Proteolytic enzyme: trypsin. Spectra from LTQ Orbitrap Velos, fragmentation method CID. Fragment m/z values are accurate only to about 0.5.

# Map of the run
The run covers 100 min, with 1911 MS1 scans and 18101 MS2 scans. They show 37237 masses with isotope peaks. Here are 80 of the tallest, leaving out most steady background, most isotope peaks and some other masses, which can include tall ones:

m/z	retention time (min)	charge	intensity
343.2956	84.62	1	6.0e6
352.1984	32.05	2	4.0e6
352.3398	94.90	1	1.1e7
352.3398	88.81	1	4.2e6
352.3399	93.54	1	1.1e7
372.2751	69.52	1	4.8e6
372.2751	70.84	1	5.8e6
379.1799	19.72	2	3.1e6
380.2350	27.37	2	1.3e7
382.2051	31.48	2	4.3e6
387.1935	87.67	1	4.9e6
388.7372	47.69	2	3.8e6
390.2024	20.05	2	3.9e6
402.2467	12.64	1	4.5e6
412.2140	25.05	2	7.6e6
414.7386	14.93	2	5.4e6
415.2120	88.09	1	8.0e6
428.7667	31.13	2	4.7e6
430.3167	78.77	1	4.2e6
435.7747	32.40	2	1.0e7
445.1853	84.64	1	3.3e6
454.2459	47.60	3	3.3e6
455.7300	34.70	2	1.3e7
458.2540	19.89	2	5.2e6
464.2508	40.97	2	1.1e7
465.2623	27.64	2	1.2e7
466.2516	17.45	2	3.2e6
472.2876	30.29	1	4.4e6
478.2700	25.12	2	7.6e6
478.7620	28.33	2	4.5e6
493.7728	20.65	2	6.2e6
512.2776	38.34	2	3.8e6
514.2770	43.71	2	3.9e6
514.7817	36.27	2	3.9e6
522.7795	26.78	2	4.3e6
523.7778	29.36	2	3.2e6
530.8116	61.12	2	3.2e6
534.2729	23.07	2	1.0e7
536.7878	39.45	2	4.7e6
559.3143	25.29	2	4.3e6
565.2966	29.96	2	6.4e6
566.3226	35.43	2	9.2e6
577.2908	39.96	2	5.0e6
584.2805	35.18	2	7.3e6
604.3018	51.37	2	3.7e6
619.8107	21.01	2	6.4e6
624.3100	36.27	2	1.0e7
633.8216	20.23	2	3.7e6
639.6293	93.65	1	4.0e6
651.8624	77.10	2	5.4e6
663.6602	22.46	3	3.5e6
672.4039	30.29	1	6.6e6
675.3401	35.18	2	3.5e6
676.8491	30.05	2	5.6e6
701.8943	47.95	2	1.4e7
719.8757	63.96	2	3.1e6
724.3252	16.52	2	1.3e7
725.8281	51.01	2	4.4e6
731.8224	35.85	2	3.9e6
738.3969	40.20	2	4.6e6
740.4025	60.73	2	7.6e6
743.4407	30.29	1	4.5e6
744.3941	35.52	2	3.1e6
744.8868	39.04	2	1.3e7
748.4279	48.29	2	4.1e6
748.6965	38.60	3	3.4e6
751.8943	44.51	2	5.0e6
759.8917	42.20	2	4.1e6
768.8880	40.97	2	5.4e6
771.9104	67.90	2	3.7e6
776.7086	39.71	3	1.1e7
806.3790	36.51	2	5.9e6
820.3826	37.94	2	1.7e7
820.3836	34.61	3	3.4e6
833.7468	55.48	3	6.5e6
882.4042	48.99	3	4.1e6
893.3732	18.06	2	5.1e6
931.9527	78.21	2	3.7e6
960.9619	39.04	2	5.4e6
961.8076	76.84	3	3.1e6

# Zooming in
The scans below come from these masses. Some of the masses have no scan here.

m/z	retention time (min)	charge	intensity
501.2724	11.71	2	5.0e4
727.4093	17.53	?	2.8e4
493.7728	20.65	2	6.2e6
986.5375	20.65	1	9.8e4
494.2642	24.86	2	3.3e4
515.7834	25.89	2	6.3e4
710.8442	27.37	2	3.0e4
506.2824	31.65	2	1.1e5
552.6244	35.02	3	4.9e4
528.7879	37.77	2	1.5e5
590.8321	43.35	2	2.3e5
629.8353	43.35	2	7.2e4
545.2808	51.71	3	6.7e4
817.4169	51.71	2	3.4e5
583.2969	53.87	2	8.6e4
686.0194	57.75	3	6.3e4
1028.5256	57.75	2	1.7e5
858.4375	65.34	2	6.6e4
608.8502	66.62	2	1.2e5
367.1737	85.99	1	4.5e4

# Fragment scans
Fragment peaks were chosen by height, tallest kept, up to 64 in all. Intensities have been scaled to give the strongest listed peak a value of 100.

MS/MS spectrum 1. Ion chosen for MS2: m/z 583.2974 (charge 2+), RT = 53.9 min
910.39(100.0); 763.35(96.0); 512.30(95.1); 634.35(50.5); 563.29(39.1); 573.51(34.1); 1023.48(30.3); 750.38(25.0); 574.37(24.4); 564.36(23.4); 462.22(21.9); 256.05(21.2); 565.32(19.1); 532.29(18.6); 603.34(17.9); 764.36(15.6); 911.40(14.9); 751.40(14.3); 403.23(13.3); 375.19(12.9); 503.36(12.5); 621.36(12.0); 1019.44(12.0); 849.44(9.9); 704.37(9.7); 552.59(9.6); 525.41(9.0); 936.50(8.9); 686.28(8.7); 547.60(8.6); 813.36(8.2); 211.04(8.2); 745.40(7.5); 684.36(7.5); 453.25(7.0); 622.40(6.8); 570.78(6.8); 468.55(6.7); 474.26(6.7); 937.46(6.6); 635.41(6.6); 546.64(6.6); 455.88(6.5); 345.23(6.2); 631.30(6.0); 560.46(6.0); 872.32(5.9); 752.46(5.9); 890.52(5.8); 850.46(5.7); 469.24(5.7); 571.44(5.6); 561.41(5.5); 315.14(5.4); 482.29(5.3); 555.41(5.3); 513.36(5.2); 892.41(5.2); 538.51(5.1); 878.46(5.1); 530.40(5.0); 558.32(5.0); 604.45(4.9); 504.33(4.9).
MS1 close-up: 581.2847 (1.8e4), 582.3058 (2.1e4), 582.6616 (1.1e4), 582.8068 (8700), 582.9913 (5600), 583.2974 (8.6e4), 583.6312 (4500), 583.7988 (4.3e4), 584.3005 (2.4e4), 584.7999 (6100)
Sequence: AALFEATWEK
Probability correct: 99%
Peak annotations:
ion	m/z
b3	256.05
a4	375.19
b4	403.23
y7(2+)	455.88
y3	462.22
y8-H2O(2+)	503.36
y8(2+)	512.30
b5	532.29
y4	563.29
b6	603.34
b6 M+1	604.45
y5	634.35
y5 M+1	635.41
b7-H2O	686.28
b7	704.37
y6-H2O	745.40
y6	763.35
y6 M+1	764.36
b8	890.52
y7-H2O	892.41
y7	910.39
y7 M+1	911.40
b9	1019.44
y8	1023.48

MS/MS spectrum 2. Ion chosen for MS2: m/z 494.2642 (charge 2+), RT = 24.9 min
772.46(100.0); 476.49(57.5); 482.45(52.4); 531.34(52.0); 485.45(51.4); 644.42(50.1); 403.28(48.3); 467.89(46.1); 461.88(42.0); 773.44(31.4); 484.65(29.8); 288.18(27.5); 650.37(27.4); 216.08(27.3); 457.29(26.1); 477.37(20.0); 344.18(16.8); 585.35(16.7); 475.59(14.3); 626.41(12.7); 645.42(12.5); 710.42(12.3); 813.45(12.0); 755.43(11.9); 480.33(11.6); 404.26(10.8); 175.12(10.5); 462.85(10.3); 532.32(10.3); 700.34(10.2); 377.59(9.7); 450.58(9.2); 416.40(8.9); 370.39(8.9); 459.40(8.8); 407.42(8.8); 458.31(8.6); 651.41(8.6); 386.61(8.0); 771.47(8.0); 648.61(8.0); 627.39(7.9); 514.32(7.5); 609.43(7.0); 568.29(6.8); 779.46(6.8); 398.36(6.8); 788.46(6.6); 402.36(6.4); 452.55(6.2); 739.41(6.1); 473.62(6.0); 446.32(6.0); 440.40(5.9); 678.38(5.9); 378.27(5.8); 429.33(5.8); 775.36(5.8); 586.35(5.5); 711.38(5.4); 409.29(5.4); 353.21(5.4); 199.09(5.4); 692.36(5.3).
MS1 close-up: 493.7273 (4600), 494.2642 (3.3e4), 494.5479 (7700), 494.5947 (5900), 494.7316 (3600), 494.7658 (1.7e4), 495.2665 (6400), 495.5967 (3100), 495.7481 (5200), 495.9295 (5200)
Sequence: SQQLQN(deam)LR
Probability correct: 90%
Other possibilities: SQQLQ(deam)NLR (5%)
Peak annotations (top candidate):
ion	m/z
y1	175.12
b2-NH3	199.09
b2	216.08
y2	288.18
b3	344.18
y3	403.28
y3 M+1	404.26
a4	429.33
b4	457.29
b4 M+1	458.31
precursor-H2O(2+)	485.45
y4-NH3	514.32
y4	531.34
y4 M+1	532.32
b5-NH3	568.29
b5	585.35
b5 M+1	586.35
y5-H2O	626.41
y5	644.42
y5 M+1	645.42
b6	700.34
y6-NH3	755.43
y6	772.46
y6 M+1	773.44
b7	813.45

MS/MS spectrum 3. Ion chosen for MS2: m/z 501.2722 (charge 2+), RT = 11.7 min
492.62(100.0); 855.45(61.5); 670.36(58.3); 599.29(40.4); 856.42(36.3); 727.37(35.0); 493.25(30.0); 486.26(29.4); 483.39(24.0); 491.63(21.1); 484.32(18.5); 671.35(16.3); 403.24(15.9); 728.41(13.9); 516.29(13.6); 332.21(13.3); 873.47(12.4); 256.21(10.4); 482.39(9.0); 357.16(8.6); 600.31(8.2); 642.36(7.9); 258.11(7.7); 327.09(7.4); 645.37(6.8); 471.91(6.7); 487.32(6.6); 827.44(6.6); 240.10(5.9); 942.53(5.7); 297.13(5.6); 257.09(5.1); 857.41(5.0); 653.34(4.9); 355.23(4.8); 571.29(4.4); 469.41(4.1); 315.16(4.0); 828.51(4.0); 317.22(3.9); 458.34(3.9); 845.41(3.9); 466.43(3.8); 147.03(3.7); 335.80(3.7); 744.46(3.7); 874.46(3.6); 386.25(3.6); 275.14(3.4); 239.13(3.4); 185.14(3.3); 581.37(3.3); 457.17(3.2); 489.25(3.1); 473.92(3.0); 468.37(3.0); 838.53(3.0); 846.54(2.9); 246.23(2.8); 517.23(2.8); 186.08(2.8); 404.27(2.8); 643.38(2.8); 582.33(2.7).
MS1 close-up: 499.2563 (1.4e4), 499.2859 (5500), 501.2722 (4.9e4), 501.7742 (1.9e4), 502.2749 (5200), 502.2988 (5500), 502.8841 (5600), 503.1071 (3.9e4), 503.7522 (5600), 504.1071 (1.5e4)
Sequence: RAEEIAGQK
Probability correct: 99%
Peak annotations:
ion	m/z
y1	147.03
y2-NH3	258.11
y2	275.14
y3-NH3	315.16
y3	332.21
b3	357.16
y4-NH3	386.25
y4	403.24
y4 M+1	404.27
b4	486.26
b4 M+1	487.32
precursor-H2O(2+)	492.62
precursor-NH3(2+)	493.25
y5	516.29
y5 M+1	517.23
a5	571.29
b5-H2O	581.37
b5	599.29
b5 M+1	600.31
a6	642.36
y6	645.37
b6-NH3	653.34
b6	670.36
b6 M+1	671.35
b7	727.37
b7 M+1	728.41
y8	845.41
b8	855.45
b8 M+1	856.42

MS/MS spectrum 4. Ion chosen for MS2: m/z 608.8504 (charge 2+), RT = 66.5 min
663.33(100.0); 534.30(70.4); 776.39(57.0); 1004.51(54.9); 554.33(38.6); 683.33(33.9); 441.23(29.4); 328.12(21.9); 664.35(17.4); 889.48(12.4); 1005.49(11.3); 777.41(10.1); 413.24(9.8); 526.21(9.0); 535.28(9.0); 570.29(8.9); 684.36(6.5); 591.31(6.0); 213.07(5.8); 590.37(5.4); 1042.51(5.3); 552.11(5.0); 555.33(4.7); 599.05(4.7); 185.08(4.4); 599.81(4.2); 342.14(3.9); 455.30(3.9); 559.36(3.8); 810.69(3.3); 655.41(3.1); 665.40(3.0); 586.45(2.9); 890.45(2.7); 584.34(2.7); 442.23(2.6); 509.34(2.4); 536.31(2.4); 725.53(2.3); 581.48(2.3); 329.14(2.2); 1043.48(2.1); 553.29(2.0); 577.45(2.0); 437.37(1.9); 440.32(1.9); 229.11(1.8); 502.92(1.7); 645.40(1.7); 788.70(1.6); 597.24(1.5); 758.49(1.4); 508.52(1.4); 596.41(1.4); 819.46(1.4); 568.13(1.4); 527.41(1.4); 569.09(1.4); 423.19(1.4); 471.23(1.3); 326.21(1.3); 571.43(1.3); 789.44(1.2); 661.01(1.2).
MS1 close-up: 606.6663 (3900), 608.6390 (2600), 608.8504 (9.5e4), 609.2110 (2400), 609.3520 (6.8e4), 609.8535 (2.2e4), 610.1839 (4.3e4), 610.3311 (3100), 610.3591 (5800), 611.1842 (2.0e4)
Sequence: VIDLLEPYVR
Probability correct: 99%
Peak annotations:
ion	m/z
a2	185.08
b2	213.07
b3	328.12
a4	413.24
b4	441.23
b4 M+1	442.23
y4	534.30
y4 M+1	535.28
b5	554.33
b5 M+1	555.33
y9(2+)	559.36
a6	655.41
y5	663.33
y5 M+1	664.35
b6	683.33
b6 M+1	684.36
y6	776.39
y6 M+1	777.41
y7	889.48
y7 M+1	890.45
y8	1004.51
y8 M+1	1005.49
b9	1042.51
b9 M+1	1043.48

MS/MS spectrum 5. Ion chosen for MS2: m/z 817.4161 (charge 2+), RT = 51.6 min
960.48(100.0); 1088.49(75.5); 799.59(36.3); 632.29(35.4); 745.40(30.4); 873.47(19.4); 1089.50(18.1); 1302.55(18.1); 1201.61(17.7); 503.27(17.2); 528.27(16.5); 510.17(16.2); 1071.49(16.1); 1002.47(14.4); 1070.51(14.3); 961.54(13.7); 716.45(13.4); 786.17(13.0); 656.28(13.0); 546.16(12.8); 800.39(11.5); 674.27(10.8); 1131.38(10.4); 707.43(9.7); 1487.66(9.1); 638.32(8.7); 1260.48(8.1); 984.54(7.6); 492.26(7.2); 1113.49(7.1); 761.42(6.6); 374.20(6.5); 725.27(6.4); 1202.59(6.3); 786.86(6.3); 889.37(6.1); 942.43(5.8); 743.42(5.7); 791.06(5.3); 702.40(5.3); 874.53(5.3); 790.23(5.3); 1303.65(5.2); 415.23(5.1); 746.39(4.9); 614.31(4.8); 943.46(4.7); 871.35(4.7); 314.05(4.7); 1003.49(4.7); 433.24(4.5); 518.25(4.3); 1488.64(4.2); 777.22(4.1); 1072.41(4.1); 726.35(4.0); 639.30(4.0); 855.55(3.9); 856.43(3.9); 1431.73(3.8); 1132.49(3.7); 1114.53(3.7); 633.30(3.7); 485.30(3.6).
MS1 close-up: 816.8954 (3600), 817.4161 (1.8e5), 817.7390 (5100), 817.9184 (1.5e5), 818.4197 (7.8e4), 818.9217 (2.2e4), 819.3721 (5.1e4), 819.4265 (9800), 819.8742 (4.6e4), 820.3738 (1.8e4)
Sequence: TTETLQSQLEENLK
Probability correct: 99%
Peak annotations:
ion	m/z
b3-H2O	314.05
y3	374.20
b4-H2O	415.23
b4	433.24
y4-H2O	485.30
y4	503.27
a5	518.25
b5-H2O	528.27
b5	546.16
y5-H2O	614.31
y5	632.29
y5 M+1	633.30
b6-H2O	656.28
b6	674.27
y12-H2O(2+)	707.43
y12(2+)	716.45
b7-H2O	743.42
y6	745.40
y6 M+1	746.39
b7	761.42
y7-H2O	855.55
b8-H2O	871.35
y7	873.47
y7 M+1	874.53
b8	889.37
y8-H2O	942.43
y8	960.48
y8 M+1	961.54
b9-H2O	984.54
b9	1002.47
b9 M+1	1003.49
y9-H2O	1070.51
y9-NH3	1071.49
y9-NH3 M+1	1072.41
y9	1088.49
y9 M+1	1089.50
b10-H2O	1113.49
b10	1131.38
b10 M+1	1132.49
y10	1201.61
y10 M+1	1202.59
b11	1260.48
y11	1302.55
y11 M+1	1303.65
y12	1431.73
b13	1487.66
b13 M+1	1488.64

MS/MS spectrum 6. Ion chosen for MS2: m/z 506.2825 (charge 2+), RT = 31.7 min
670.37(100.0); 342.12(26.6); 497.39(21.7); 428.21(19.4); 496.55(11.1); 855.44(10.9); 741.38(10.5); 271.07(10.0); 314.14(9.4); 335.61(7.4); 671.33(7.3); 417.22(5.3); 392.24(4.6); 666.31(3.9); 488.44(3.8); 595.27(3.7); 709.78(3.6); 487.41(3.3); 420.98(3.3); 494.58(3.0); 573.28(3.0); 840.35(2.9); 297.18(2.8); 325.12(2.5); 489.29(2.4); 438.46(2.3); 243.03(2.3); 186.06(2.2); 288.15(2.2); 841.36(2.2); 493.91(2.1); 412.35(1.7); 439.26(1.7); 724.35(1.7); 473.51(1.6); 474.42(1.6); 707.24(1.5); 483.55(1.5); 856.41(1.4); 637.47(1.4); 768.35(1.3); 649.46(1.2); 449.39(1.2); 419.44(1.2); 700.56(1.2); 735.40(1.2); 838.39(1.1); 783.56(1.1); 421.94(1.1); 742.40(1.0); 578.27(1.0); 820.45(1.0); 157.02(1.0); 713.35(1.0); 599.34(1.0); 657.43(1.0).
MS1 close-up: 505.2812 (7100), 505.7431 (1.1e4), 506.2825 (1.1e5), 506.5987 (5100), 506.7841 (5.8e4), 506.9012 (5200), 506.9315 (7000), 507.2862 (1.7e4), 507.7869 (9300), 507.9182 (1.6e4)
Sequence: GVNAPGVEIR
Probability correct: 99%
Peak annotations:
ion	m/z
a3	243.03
b3	271.07
y2	288.15
a4	314.14
b4-NH3	325.12
y6(2+)	335.61
b4	342.12
y3	417.22
y8(2+)	428.21
precursor-H2O(2+)	497.39
y5	573.28
b7	595.27
y6	670.37
y6 M+1	671.33
y7	741.38
y7 M+1	742.40
y8	855.44
y8 M+1	856.41

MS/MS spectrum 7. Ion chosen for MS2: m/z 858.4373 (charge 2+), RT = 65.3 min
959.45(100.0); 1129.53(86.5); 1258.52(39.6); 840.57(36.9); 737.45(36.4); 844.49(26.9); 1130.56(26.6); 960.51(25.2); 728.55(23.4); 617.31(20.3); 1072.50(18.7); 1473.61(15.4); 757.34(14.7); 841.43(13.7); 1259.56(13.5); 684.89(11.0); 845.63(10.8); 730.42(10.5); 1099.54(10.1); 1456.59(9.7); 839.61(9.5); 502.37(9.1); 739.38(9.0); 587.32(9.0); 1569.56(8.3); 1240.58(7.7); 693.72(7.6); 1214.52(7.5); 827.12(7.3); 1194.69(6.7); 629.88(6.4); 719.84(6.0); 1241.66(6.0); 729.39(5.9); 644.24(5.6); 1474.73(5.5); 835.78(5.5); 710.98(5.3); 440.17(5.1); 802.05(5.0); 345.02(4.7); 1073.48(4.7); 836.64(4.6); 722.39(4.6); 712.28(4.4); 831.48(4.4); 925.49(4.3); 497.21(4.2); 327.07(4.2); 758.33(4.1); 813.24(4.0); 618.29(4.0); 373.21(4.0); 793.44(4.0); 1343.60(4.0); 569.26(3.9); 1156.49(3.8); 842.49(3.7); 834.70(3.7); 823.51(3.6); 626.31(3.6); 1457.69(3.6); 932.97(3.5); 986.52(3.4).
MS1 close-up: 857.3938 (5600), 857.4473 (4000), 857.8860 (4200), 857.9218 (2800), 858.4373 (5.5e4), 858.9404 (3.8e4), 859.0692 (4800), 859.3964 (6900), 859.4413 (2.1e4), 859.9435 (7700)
Sequence: IESQEGIDNIDEILK
Probability correct: 99%
Peak annotations:
ion	m/z
y3	373.21
b4-H2O	440.17
y4	502.37
b5-H2O	569.26
b5	587.32
y5	617.31
y5 M+1	618.29
b6-H2O	626.31
y11(2+)	629.88
b6	644.24
y12-H2O(2+)	684.89
y12(2+)	693.72
y6-H2O	712.28
y13-H2O(2+)	728.55
y6	730.42
y13(2+)	737.45
b7-H2O	739.38
b7	757.34
b7 M+1	758.33
y14(2+)	802.05
y7	844.49
y7 M+1	845.63
y8	959.45
y8 M+1	960.51
b9	986.52
y9	1072.50
y9 M+1	1073.48
b10	1099.54
y10	1129.53
y10 M+1	1130.56
b11	1214.52
y11-H2O	1240.58
y11	1258.52
y11 M+1	1259.56
b12	1343.60
b13	1456.59
b13 M+1	1457.69
y13	1473.61
y13 M+1	1474.73
b14	1569.56

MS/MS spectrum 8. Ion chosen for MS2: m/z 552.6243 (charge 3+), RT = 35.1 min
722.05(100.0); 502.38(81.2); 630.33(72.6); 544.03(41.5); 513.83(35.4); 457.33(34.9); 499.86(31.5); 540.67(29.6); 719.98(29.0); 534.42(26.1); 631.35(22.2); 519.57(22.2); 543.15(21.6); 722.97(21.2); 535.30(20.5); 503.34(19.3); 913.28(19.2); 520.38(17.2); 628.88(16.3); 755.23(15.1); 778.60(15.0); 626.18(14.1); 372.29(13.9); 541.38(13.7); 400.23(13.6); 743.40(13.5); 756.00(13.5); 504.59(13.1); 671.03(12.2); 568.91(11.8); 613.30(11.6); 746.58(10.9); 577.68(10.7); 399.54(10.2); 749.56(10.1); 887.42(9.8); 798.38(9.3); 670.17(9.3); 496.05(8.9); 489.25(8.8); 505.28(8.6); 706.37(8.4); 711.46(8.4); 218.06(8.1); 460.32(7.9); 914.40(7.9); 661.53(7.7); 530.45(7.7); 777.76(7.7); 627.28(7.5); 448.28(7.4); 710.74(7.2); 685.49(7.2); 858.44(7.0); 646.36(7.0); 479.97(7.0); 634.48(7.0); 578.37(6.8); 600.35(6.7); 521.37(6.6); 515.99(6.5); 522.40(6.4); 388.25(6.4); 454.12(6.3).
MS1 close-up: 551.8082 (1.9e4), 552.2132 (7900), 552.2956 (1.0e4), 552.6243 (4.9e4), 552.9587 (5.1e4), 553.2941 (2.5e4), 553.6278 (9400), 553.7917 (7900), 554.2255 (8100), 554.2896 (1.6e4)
Sequence: TGKLPEGDDLQNAVAK
Probability correct: 99%
Peak annotations:
ion	m/z
y2	218.06
y7(2+) or a4	372.29
y4	388.25
b8(2+)	399.54
b4	400.23
b9-H2O(2+)	448.28
b9(2+)	457.33
y14(3+)	499.86
y5	502.38
y5 M+1	503.34
b10(2+)	513.83
y10(2+)	515.99
b11-H2O(2+)	568.91
b11(2+)	577.68
y6-NH3	613.30
y12(2+)	628.88
y6	630.33
y6 M+1	631.35
b13(2+)	670.17
y13(2+)	685.49
b14(2+)	719.98
y7	743.40
b15-H2O(2+)	746.58
y14(2+)	749.56
b15(2+)	755.23
y15(2+)	777.76
b8	798.38
y8	858.44
b9	913.28
b9 M+1	914.40

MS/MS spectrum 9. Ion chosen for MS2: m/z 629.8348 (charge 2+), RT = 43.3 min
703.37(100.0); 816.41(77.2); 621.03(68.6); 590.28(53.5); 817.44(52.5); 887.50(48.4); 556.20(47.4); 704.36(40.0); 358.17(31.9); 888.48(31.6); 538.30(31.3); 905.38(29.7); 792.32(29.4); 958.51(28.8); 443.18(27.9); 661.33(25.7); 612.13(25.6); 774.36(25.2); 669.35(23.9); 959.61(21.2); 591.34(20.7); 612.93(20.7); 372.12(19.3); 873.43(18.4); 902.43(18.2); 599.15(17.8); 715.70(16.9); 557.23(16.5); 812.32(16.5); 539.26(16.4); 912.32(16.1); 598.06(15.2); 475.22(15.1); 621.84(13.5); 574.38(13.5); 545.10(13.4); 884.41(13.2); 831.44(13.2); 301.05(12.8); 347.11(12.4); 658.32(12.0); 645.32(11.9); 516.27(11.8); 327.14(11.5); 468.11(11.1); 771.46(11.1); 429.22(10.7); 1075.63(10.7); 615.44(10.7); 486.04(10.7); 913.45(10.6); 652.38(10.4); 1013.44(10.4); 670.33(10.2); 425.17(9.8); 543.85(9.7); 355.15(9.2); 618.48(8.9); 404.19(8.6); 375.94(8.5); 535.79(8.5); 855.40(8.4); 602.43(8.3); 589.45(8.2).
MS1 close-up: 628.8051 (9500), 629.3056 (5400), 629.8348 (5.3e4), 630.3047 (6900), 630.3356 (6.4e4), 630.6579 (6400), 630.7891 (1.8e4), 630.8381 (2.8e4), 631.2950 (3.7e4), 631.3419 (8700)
Sequence: DGQAALIDAGTVK
Probability correct: 99%
Peak annotations:
ion	m/z
b3	301.05
y3	347.11
b4-NH3	355.15
b4	372.12
y4	404.19
b5-H2O	425.17
b5	443.18
y5	475.22
b6-H2O	538.30
y11(2+)	543.85
b6	556.20
b6 M+1	557.23
y6	590.28
y6 M+1	591.34
precursor-H2O(2+)	621.03
b7	669.35
b7 M+1	670.33
y7	703.37
y7 M+1	704.36
y8	816.41
y8 M+1	817.44
b9	855.40
y9	887.50
y9 M+1	888.48
b10	912.32
b10 M+1	913.45
y10	958.51
y10 M+1	959.61
b11	1013.44

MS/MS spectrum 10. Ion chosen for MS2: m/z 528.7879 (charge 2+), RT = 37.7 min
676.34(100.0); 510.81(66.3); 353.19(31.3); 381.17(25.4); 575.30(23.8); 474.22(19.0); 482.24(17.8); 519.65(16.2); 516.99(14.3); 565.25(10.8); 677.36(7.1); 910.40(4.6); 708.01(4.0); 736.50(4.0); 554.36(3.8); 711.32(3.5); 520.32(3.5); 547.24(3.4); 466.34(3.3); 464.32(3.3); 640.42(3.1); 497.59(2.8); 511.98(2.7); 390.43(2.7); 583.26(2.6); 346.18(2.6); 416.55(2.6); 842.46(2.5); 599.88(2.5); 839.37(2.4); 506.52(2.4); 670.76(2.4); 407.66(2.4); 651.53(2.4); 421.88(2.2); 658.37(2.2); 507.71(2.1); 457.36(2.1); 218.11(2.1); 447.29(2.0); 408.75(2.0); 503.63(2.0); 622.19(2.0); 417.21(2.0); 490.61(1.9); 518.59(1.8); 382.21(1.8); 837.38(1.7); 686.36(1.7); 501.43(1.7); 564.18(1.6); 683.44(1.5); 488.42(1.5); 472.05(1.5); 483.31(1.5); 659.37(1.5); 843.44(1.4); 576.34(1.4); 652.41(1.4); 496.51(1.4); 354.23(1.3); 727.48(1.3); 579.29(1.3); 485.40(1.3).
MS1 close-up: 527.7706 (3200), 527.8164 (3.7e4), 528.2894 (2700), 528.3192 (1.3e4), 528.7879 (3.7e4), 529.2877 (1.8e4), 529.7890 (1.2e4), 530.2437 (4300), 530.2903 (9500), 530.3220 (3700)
Sequence: no confident match

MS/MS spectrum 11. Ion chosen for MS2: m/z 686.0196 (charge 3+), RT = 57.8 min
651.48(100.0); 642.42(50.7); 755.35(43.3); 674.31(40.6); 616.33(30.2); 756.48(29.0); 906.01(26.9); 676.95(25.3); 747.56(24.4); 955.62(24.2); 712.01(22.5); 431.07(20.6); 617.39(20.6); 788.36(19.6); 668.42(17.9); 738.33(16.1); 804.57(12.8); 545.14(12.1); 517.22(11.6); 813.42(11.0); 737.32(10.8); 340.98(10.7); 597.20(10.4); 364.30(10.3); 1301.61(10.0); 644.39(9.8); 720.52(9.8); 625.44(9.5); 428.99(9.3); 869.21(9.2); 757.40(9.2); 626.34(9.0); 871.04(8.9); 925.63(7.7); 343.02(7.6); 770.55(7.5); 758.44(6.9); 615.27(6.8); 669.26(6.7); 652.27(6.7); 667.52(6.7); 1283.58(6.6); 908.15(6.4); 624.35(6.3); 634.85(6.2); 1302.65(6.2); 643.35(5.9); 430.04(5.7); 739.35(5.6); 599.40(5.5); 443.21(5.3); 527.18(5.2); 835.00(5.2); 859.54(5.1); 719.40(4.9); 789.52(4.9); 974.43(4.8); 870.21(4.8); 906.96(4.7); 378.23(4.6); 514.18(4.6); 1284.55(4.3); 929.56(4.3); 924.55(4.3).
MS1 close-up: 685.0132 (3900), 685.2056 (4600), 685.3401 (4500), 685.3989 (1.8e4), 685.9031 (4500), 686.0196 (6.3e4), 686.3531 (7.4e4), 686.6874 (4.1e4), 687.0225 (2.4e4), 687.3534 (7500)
Sequence: TSIENPIPTEDATAVEAAVK
Probability correct: 90%
Peak annotations:
ion	m/z
b4	431.07
y5	517.22
b5-H2O	527.18
b5	545.14
y6	616.33
b12(2+)	634.85
y13-H2O(2+) or b6	642.42
y13(2+)	651.48
b14-H2O(2+)	712.01
b7-H2O	737.32
b7-NH3	738.33
b7-NH3 M+1	739.35
y15-H2O(2+)	747.56
b7	755.35
y8	788.36
y8 M+1	789.52
y16-H2O(2+)	804.57
y16(2+)	813.42
b16(2+)	835.00
y9	859.54
b18(2+)	906.01
b19(2+)	955.62
y10	974.43
y13-H2O	1283.58
y13	1301.61
y13 M+1	1302.65

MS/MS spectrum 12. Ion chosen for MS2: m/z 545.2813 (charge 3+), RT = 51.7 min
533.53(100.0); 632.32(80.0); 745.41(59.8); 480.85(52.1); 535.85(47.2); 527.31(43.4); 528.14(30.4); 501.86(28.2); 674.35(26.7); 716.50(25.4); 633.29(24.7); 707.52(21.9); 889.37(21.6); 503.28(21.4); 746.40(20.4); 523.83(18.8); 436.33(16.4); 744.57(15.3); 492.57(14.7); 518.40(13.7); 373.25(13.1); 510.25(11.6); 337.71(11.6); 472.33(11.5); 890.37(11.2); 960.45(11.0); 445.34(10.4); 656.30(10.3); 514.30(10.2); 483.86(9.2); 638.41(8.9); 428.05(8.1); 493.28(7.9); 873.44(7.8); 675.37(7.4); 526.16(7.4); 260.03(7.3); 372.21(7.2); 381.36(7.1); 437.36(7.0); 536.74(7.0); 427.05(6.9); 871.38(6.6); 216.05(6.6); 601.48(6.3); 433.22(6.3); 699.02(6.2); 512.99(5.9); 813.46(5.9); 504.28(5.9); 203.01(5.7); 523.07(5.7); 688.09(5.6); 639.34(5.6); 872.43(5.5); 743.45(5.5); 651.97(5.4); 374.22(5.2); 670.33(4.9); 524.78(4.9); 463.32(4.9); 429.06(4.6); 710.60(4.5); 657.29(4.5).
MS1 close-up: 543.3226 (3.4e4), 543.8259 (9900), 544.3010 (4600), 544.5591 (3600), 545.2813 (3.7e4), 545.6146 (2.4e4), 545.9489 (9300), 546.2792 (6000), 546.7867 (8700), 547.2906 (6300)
Same neutral mass as scan 5, at another charge and at about the same time. The peaks in common include that scan's b6, b8, y4, y5, y6, y7, y8 and y12(2+).
Sequence: TTETLQSQLEENLK
Probability correct: 99%
Peak annotations:
ion	m/z
b2	203.01
b6(2+)	337.71
b7-H2O(2+)	372.21
y6(2+)	373.25
b7(2+)	381.36
b4	433.22
b8-H2O(2+)	436.33
b8(2+)	445.34
y8(2+)	480.85
b9(2+)	501.86
y4	503.28
y4 M+1	504.28
y9-H2O(2+)	535.85
y10(2+)	601.48
y5	632.32
y5 M+1	633.29
y11(2+)	651.97
b6-H2O	656.30
b6	674.35
b6 M+1	675.37
y12-H2O(2+)	707.52
y12(2+)	716.50
b13(2+)	744.57
y6	745.41
y6 M+1	746.40
b8-H2O	871.38
y7	873.44
b8	889.37
b8 M+1	890.37
y8	960.45

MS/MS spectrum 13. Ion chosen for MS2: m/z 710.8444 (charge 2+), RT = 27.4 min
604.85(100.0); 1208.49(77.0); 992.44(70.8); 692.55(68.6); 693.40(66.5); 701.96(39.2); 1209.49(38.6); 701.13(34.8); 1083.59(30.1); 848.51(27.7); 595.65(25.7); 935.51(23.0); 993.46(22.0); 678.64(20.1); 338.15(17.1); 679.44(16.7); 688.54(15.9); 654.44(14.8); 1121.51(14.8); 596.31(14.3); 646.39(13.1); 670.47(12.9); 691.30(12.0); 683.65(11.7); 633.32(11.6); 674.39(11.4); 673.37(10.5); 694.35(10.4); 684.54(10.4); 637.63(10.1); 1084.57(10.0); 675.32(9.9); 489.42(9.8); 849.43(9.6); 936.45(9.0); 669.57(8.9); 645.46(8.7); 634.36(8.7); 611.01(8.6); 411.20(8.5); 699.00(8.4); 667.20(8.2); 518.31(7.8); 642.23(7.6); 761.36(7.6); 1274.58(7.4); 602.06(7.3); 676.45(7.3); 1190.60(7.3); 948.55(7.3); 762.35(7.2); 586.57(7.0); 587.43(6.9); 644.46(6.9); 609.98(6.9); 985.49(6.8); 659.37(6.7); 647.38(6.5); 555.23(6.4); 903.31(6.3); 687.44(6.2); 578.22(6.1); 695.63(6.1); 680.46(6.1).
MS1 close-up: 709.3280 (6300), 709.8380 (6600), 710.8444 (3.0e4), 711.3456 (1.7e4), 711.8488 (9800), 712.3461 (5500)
Sequence: LVSEGSSQDELEK
Probability correct: 99%
Peak annotations:
ion	m/z
b4-H2O	411.20
y4	518.31
b6-H2O	555.23
y11(2+)	604.85
y5	633.32
b7-H2O	642.23
y12-H2O(2+)	645.46
y12(2+)	654.44
precursor-H2O(2+)	701.96
y6	761.36
y7	848.51
y7 M+1	849.43
b9	903.31
y8	935.51
y8 M+1	936.45
y9	992.44
y9 M+1	993.46
y10	1121.51
y11-H2O	1190.60
y11	1208.49
y11 M+1	1209.49
b12	1274.58

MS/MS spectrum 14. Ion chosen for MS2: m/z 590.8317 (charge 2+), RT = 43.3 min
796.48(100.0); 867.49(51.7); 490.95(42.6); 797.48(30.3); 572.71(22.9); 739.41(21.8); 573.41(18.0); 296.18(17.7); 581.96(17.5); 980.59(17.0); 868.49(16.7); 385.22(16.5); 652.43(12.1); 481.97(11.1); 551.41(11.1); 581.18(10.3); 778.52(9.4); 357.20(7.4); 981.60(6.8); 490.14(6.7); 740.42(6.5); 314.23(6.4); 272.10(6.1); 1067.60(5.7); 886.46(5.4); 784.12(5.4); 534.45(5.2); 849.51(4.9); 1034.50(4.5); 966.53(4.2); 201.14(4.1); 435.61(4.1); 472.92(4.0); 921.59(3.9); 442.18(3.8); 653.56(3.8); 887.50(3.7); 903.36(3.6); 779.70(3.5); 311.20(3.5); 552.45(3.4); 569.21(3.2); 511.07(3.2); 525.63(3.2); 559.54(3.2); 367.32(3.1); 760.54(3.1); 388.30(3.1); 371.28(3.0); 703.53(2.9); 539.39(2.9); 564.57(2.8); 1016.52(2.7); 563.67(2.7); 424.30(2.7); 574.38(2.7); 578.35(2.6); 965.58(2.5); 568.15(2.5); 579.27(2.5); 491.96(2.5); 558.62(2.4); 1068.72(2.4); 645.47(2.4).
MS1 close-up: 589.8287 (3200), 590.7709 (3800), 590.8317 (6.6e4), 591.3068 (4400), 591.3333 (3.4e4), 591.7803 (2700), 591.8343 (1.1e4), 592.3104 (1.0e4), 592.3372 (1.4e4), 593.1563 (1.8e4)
Sequence: LSLAGSTYQLK
Probability correct: 99%
Peak annotations:
ion	m/z
b2	201.14
b3-H2O	296.18
b3	314.23
a4	357.20
b4-H2O	367.32
y3-NH3	371.28
b4	385.22
y3	388.30
b5-H2O	424.30
y9-H2O(2+)	481.97
y9(2+)	490.95
y4	551.41
y4 M+1	552.45
precursor-H2O(2+)	581.96
y5	652.43
y5 M+1	653.56
y6	739.41
y6 M+1	740.42
y7-H2O	778.52
y7-H2O M+1	779.70
y7	796.48
y7 M+1	797.48
y8-H2O	849.51
y8	867.49
y8 M+1	868.49
b9	921.59
y9	980.59
y9 M+1	981.60
b10-H2O	1016.52
b10	1034.50
y10	1067.60
y10 M+1	1068.72

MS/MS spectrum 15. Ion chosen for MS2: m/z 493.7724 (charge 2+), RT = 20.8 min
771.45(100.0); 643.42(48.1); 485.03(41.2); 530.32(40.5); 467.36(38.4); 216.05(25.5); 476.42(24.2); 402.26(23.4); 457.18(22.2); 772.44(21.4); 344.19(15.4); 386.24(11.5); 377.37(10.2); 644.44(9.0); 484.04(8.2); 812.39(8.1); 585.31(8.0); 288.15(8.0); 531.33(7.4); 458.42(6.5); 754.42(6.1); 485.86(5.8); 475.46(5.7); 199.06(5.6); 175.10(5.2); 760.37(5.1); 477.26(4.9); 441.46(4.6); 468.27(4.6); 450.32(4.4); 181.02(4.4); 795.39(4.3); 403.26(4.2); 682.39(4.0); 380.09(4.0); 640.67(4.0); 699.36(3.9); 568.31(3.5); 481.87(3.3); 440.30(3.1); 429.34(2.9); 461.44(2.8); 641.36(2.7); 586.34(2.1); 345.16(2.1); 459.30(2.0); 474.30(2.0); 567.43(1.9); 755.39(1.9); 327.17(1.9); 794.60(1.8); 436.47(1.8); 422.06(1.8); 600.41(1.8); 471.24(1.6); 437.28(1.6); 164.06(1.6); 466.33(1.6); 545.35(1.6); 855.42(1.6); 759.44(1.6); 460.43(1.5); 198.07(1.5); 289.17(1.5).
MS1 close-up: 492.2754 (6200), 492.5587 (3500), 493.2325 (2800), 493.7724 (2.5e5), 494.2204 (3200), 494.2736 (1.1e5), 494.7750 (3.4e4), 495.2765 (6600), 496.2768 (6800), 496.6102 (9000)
Against scan 2, this peptide measures about 0.98 Da lighter. Shared peaks include that scan's b2, b3, b4, b5, y1 and y2.
Sequence: SQQLQNLR
Probability correct: 99%
Peak annotations:
ion	m/z
y1	175.10
b2-NH3	199.06
b2	216.05
y2	288.15
b3	344.19
y6(2+)	386.24
y3	402.26
y3 M+1	403.26
b4-NH3	440.30
y7(2+)	450.32
b4	457.18
precursor-H2O(2+)	485.03
y4	530.32
y4 M+1	531.33
b5-NH3	568.31
b5	585.31
b5 M+1	586.34
y5	643.42
y5 M+1	644.44
b6-NH3	682.39
b6	699.36
y6-NH3	754.42
y6-NH3 M+1	755.39
y6	771.45
y6 M+1	772.44
b7-NH3	795.39
b7	812.39

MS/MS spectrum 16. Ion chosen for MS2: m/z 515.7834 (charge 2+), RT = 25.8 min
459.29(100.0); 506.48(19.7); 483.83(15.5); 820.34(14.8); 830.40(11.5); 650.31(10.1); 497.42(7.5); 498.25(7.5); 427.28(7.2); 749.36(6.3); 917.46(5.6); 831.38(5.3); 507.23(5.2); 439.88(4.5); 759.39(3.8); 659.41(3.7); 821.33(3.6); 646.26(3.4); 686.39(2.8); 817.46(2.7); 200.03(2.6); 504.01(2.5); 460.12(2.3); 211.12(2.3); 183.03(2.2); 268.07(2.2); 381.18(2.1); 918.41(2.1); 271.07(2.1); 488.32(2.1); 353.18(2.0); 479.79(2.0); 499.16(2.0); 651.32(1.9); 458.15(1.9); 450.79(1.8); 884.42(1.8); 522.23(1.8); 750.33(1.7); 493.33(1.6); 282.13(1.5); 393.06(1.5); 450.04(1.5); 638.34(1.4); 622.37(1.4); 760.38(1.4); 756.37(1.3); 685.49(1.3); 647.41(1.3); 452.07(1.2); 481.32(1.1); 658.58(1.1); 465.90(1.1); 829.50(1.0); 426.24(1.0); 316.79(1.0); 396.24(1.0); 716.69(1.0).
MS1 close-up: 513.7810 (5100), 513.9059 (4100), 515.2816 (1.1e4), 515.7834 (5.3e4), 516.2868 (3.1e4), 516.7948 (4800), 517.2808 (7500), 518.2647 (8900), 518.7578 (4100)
Sequence: IPAVQEM(ox)VK
Probability correct: 99%
Peak annotations:
ion	m/z
a2	183.03
b2	211.12
b4	381.18
y8(2+)	459.29
precursor-H2O(2+)	506.48
y5	650.31
y5 M+1	651.32
y6	749.36
y6 M+1	750.33
y7	820.34
y7 M+1	821.33
y8	917.46
y8 M+1	918.41

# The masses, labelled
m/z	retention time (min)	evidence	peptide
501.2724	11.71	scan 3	RAEEIAGQK
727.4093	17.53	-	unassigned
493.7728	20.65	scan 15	SQQLQNLR
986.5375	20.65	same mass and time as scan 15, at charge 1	SQQLQNLR
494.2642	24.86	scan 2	SQQLQN(deam)LR (site uncertain)
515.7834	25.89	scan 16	IPAVQEM(ox)VK
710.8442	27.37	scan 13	LVSEGSSQDELEK
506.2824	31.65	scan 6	GVNAPGVEIR
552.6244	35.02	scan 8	TGKLPEGDDLQNAVAK
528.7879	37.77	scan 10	unassigned
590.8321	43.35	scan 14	LSLAGSTYQLK
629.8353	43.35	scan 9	DGQAALIDAGTVK
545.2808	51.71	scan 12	TTETLQSQLEENLK
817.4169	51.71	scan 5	TTETLQSQLEENLK
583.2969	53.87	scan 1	AALFEATWEK
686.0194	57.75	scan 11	TSIENPIPTEDATAVEAAVK
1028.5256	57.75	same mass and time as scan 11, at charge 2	TSIENPIPTEDATAVEAAVK
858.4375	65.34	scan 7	IESQEGIDNIDEILK
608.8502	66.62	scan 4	VIDLLEPYVR
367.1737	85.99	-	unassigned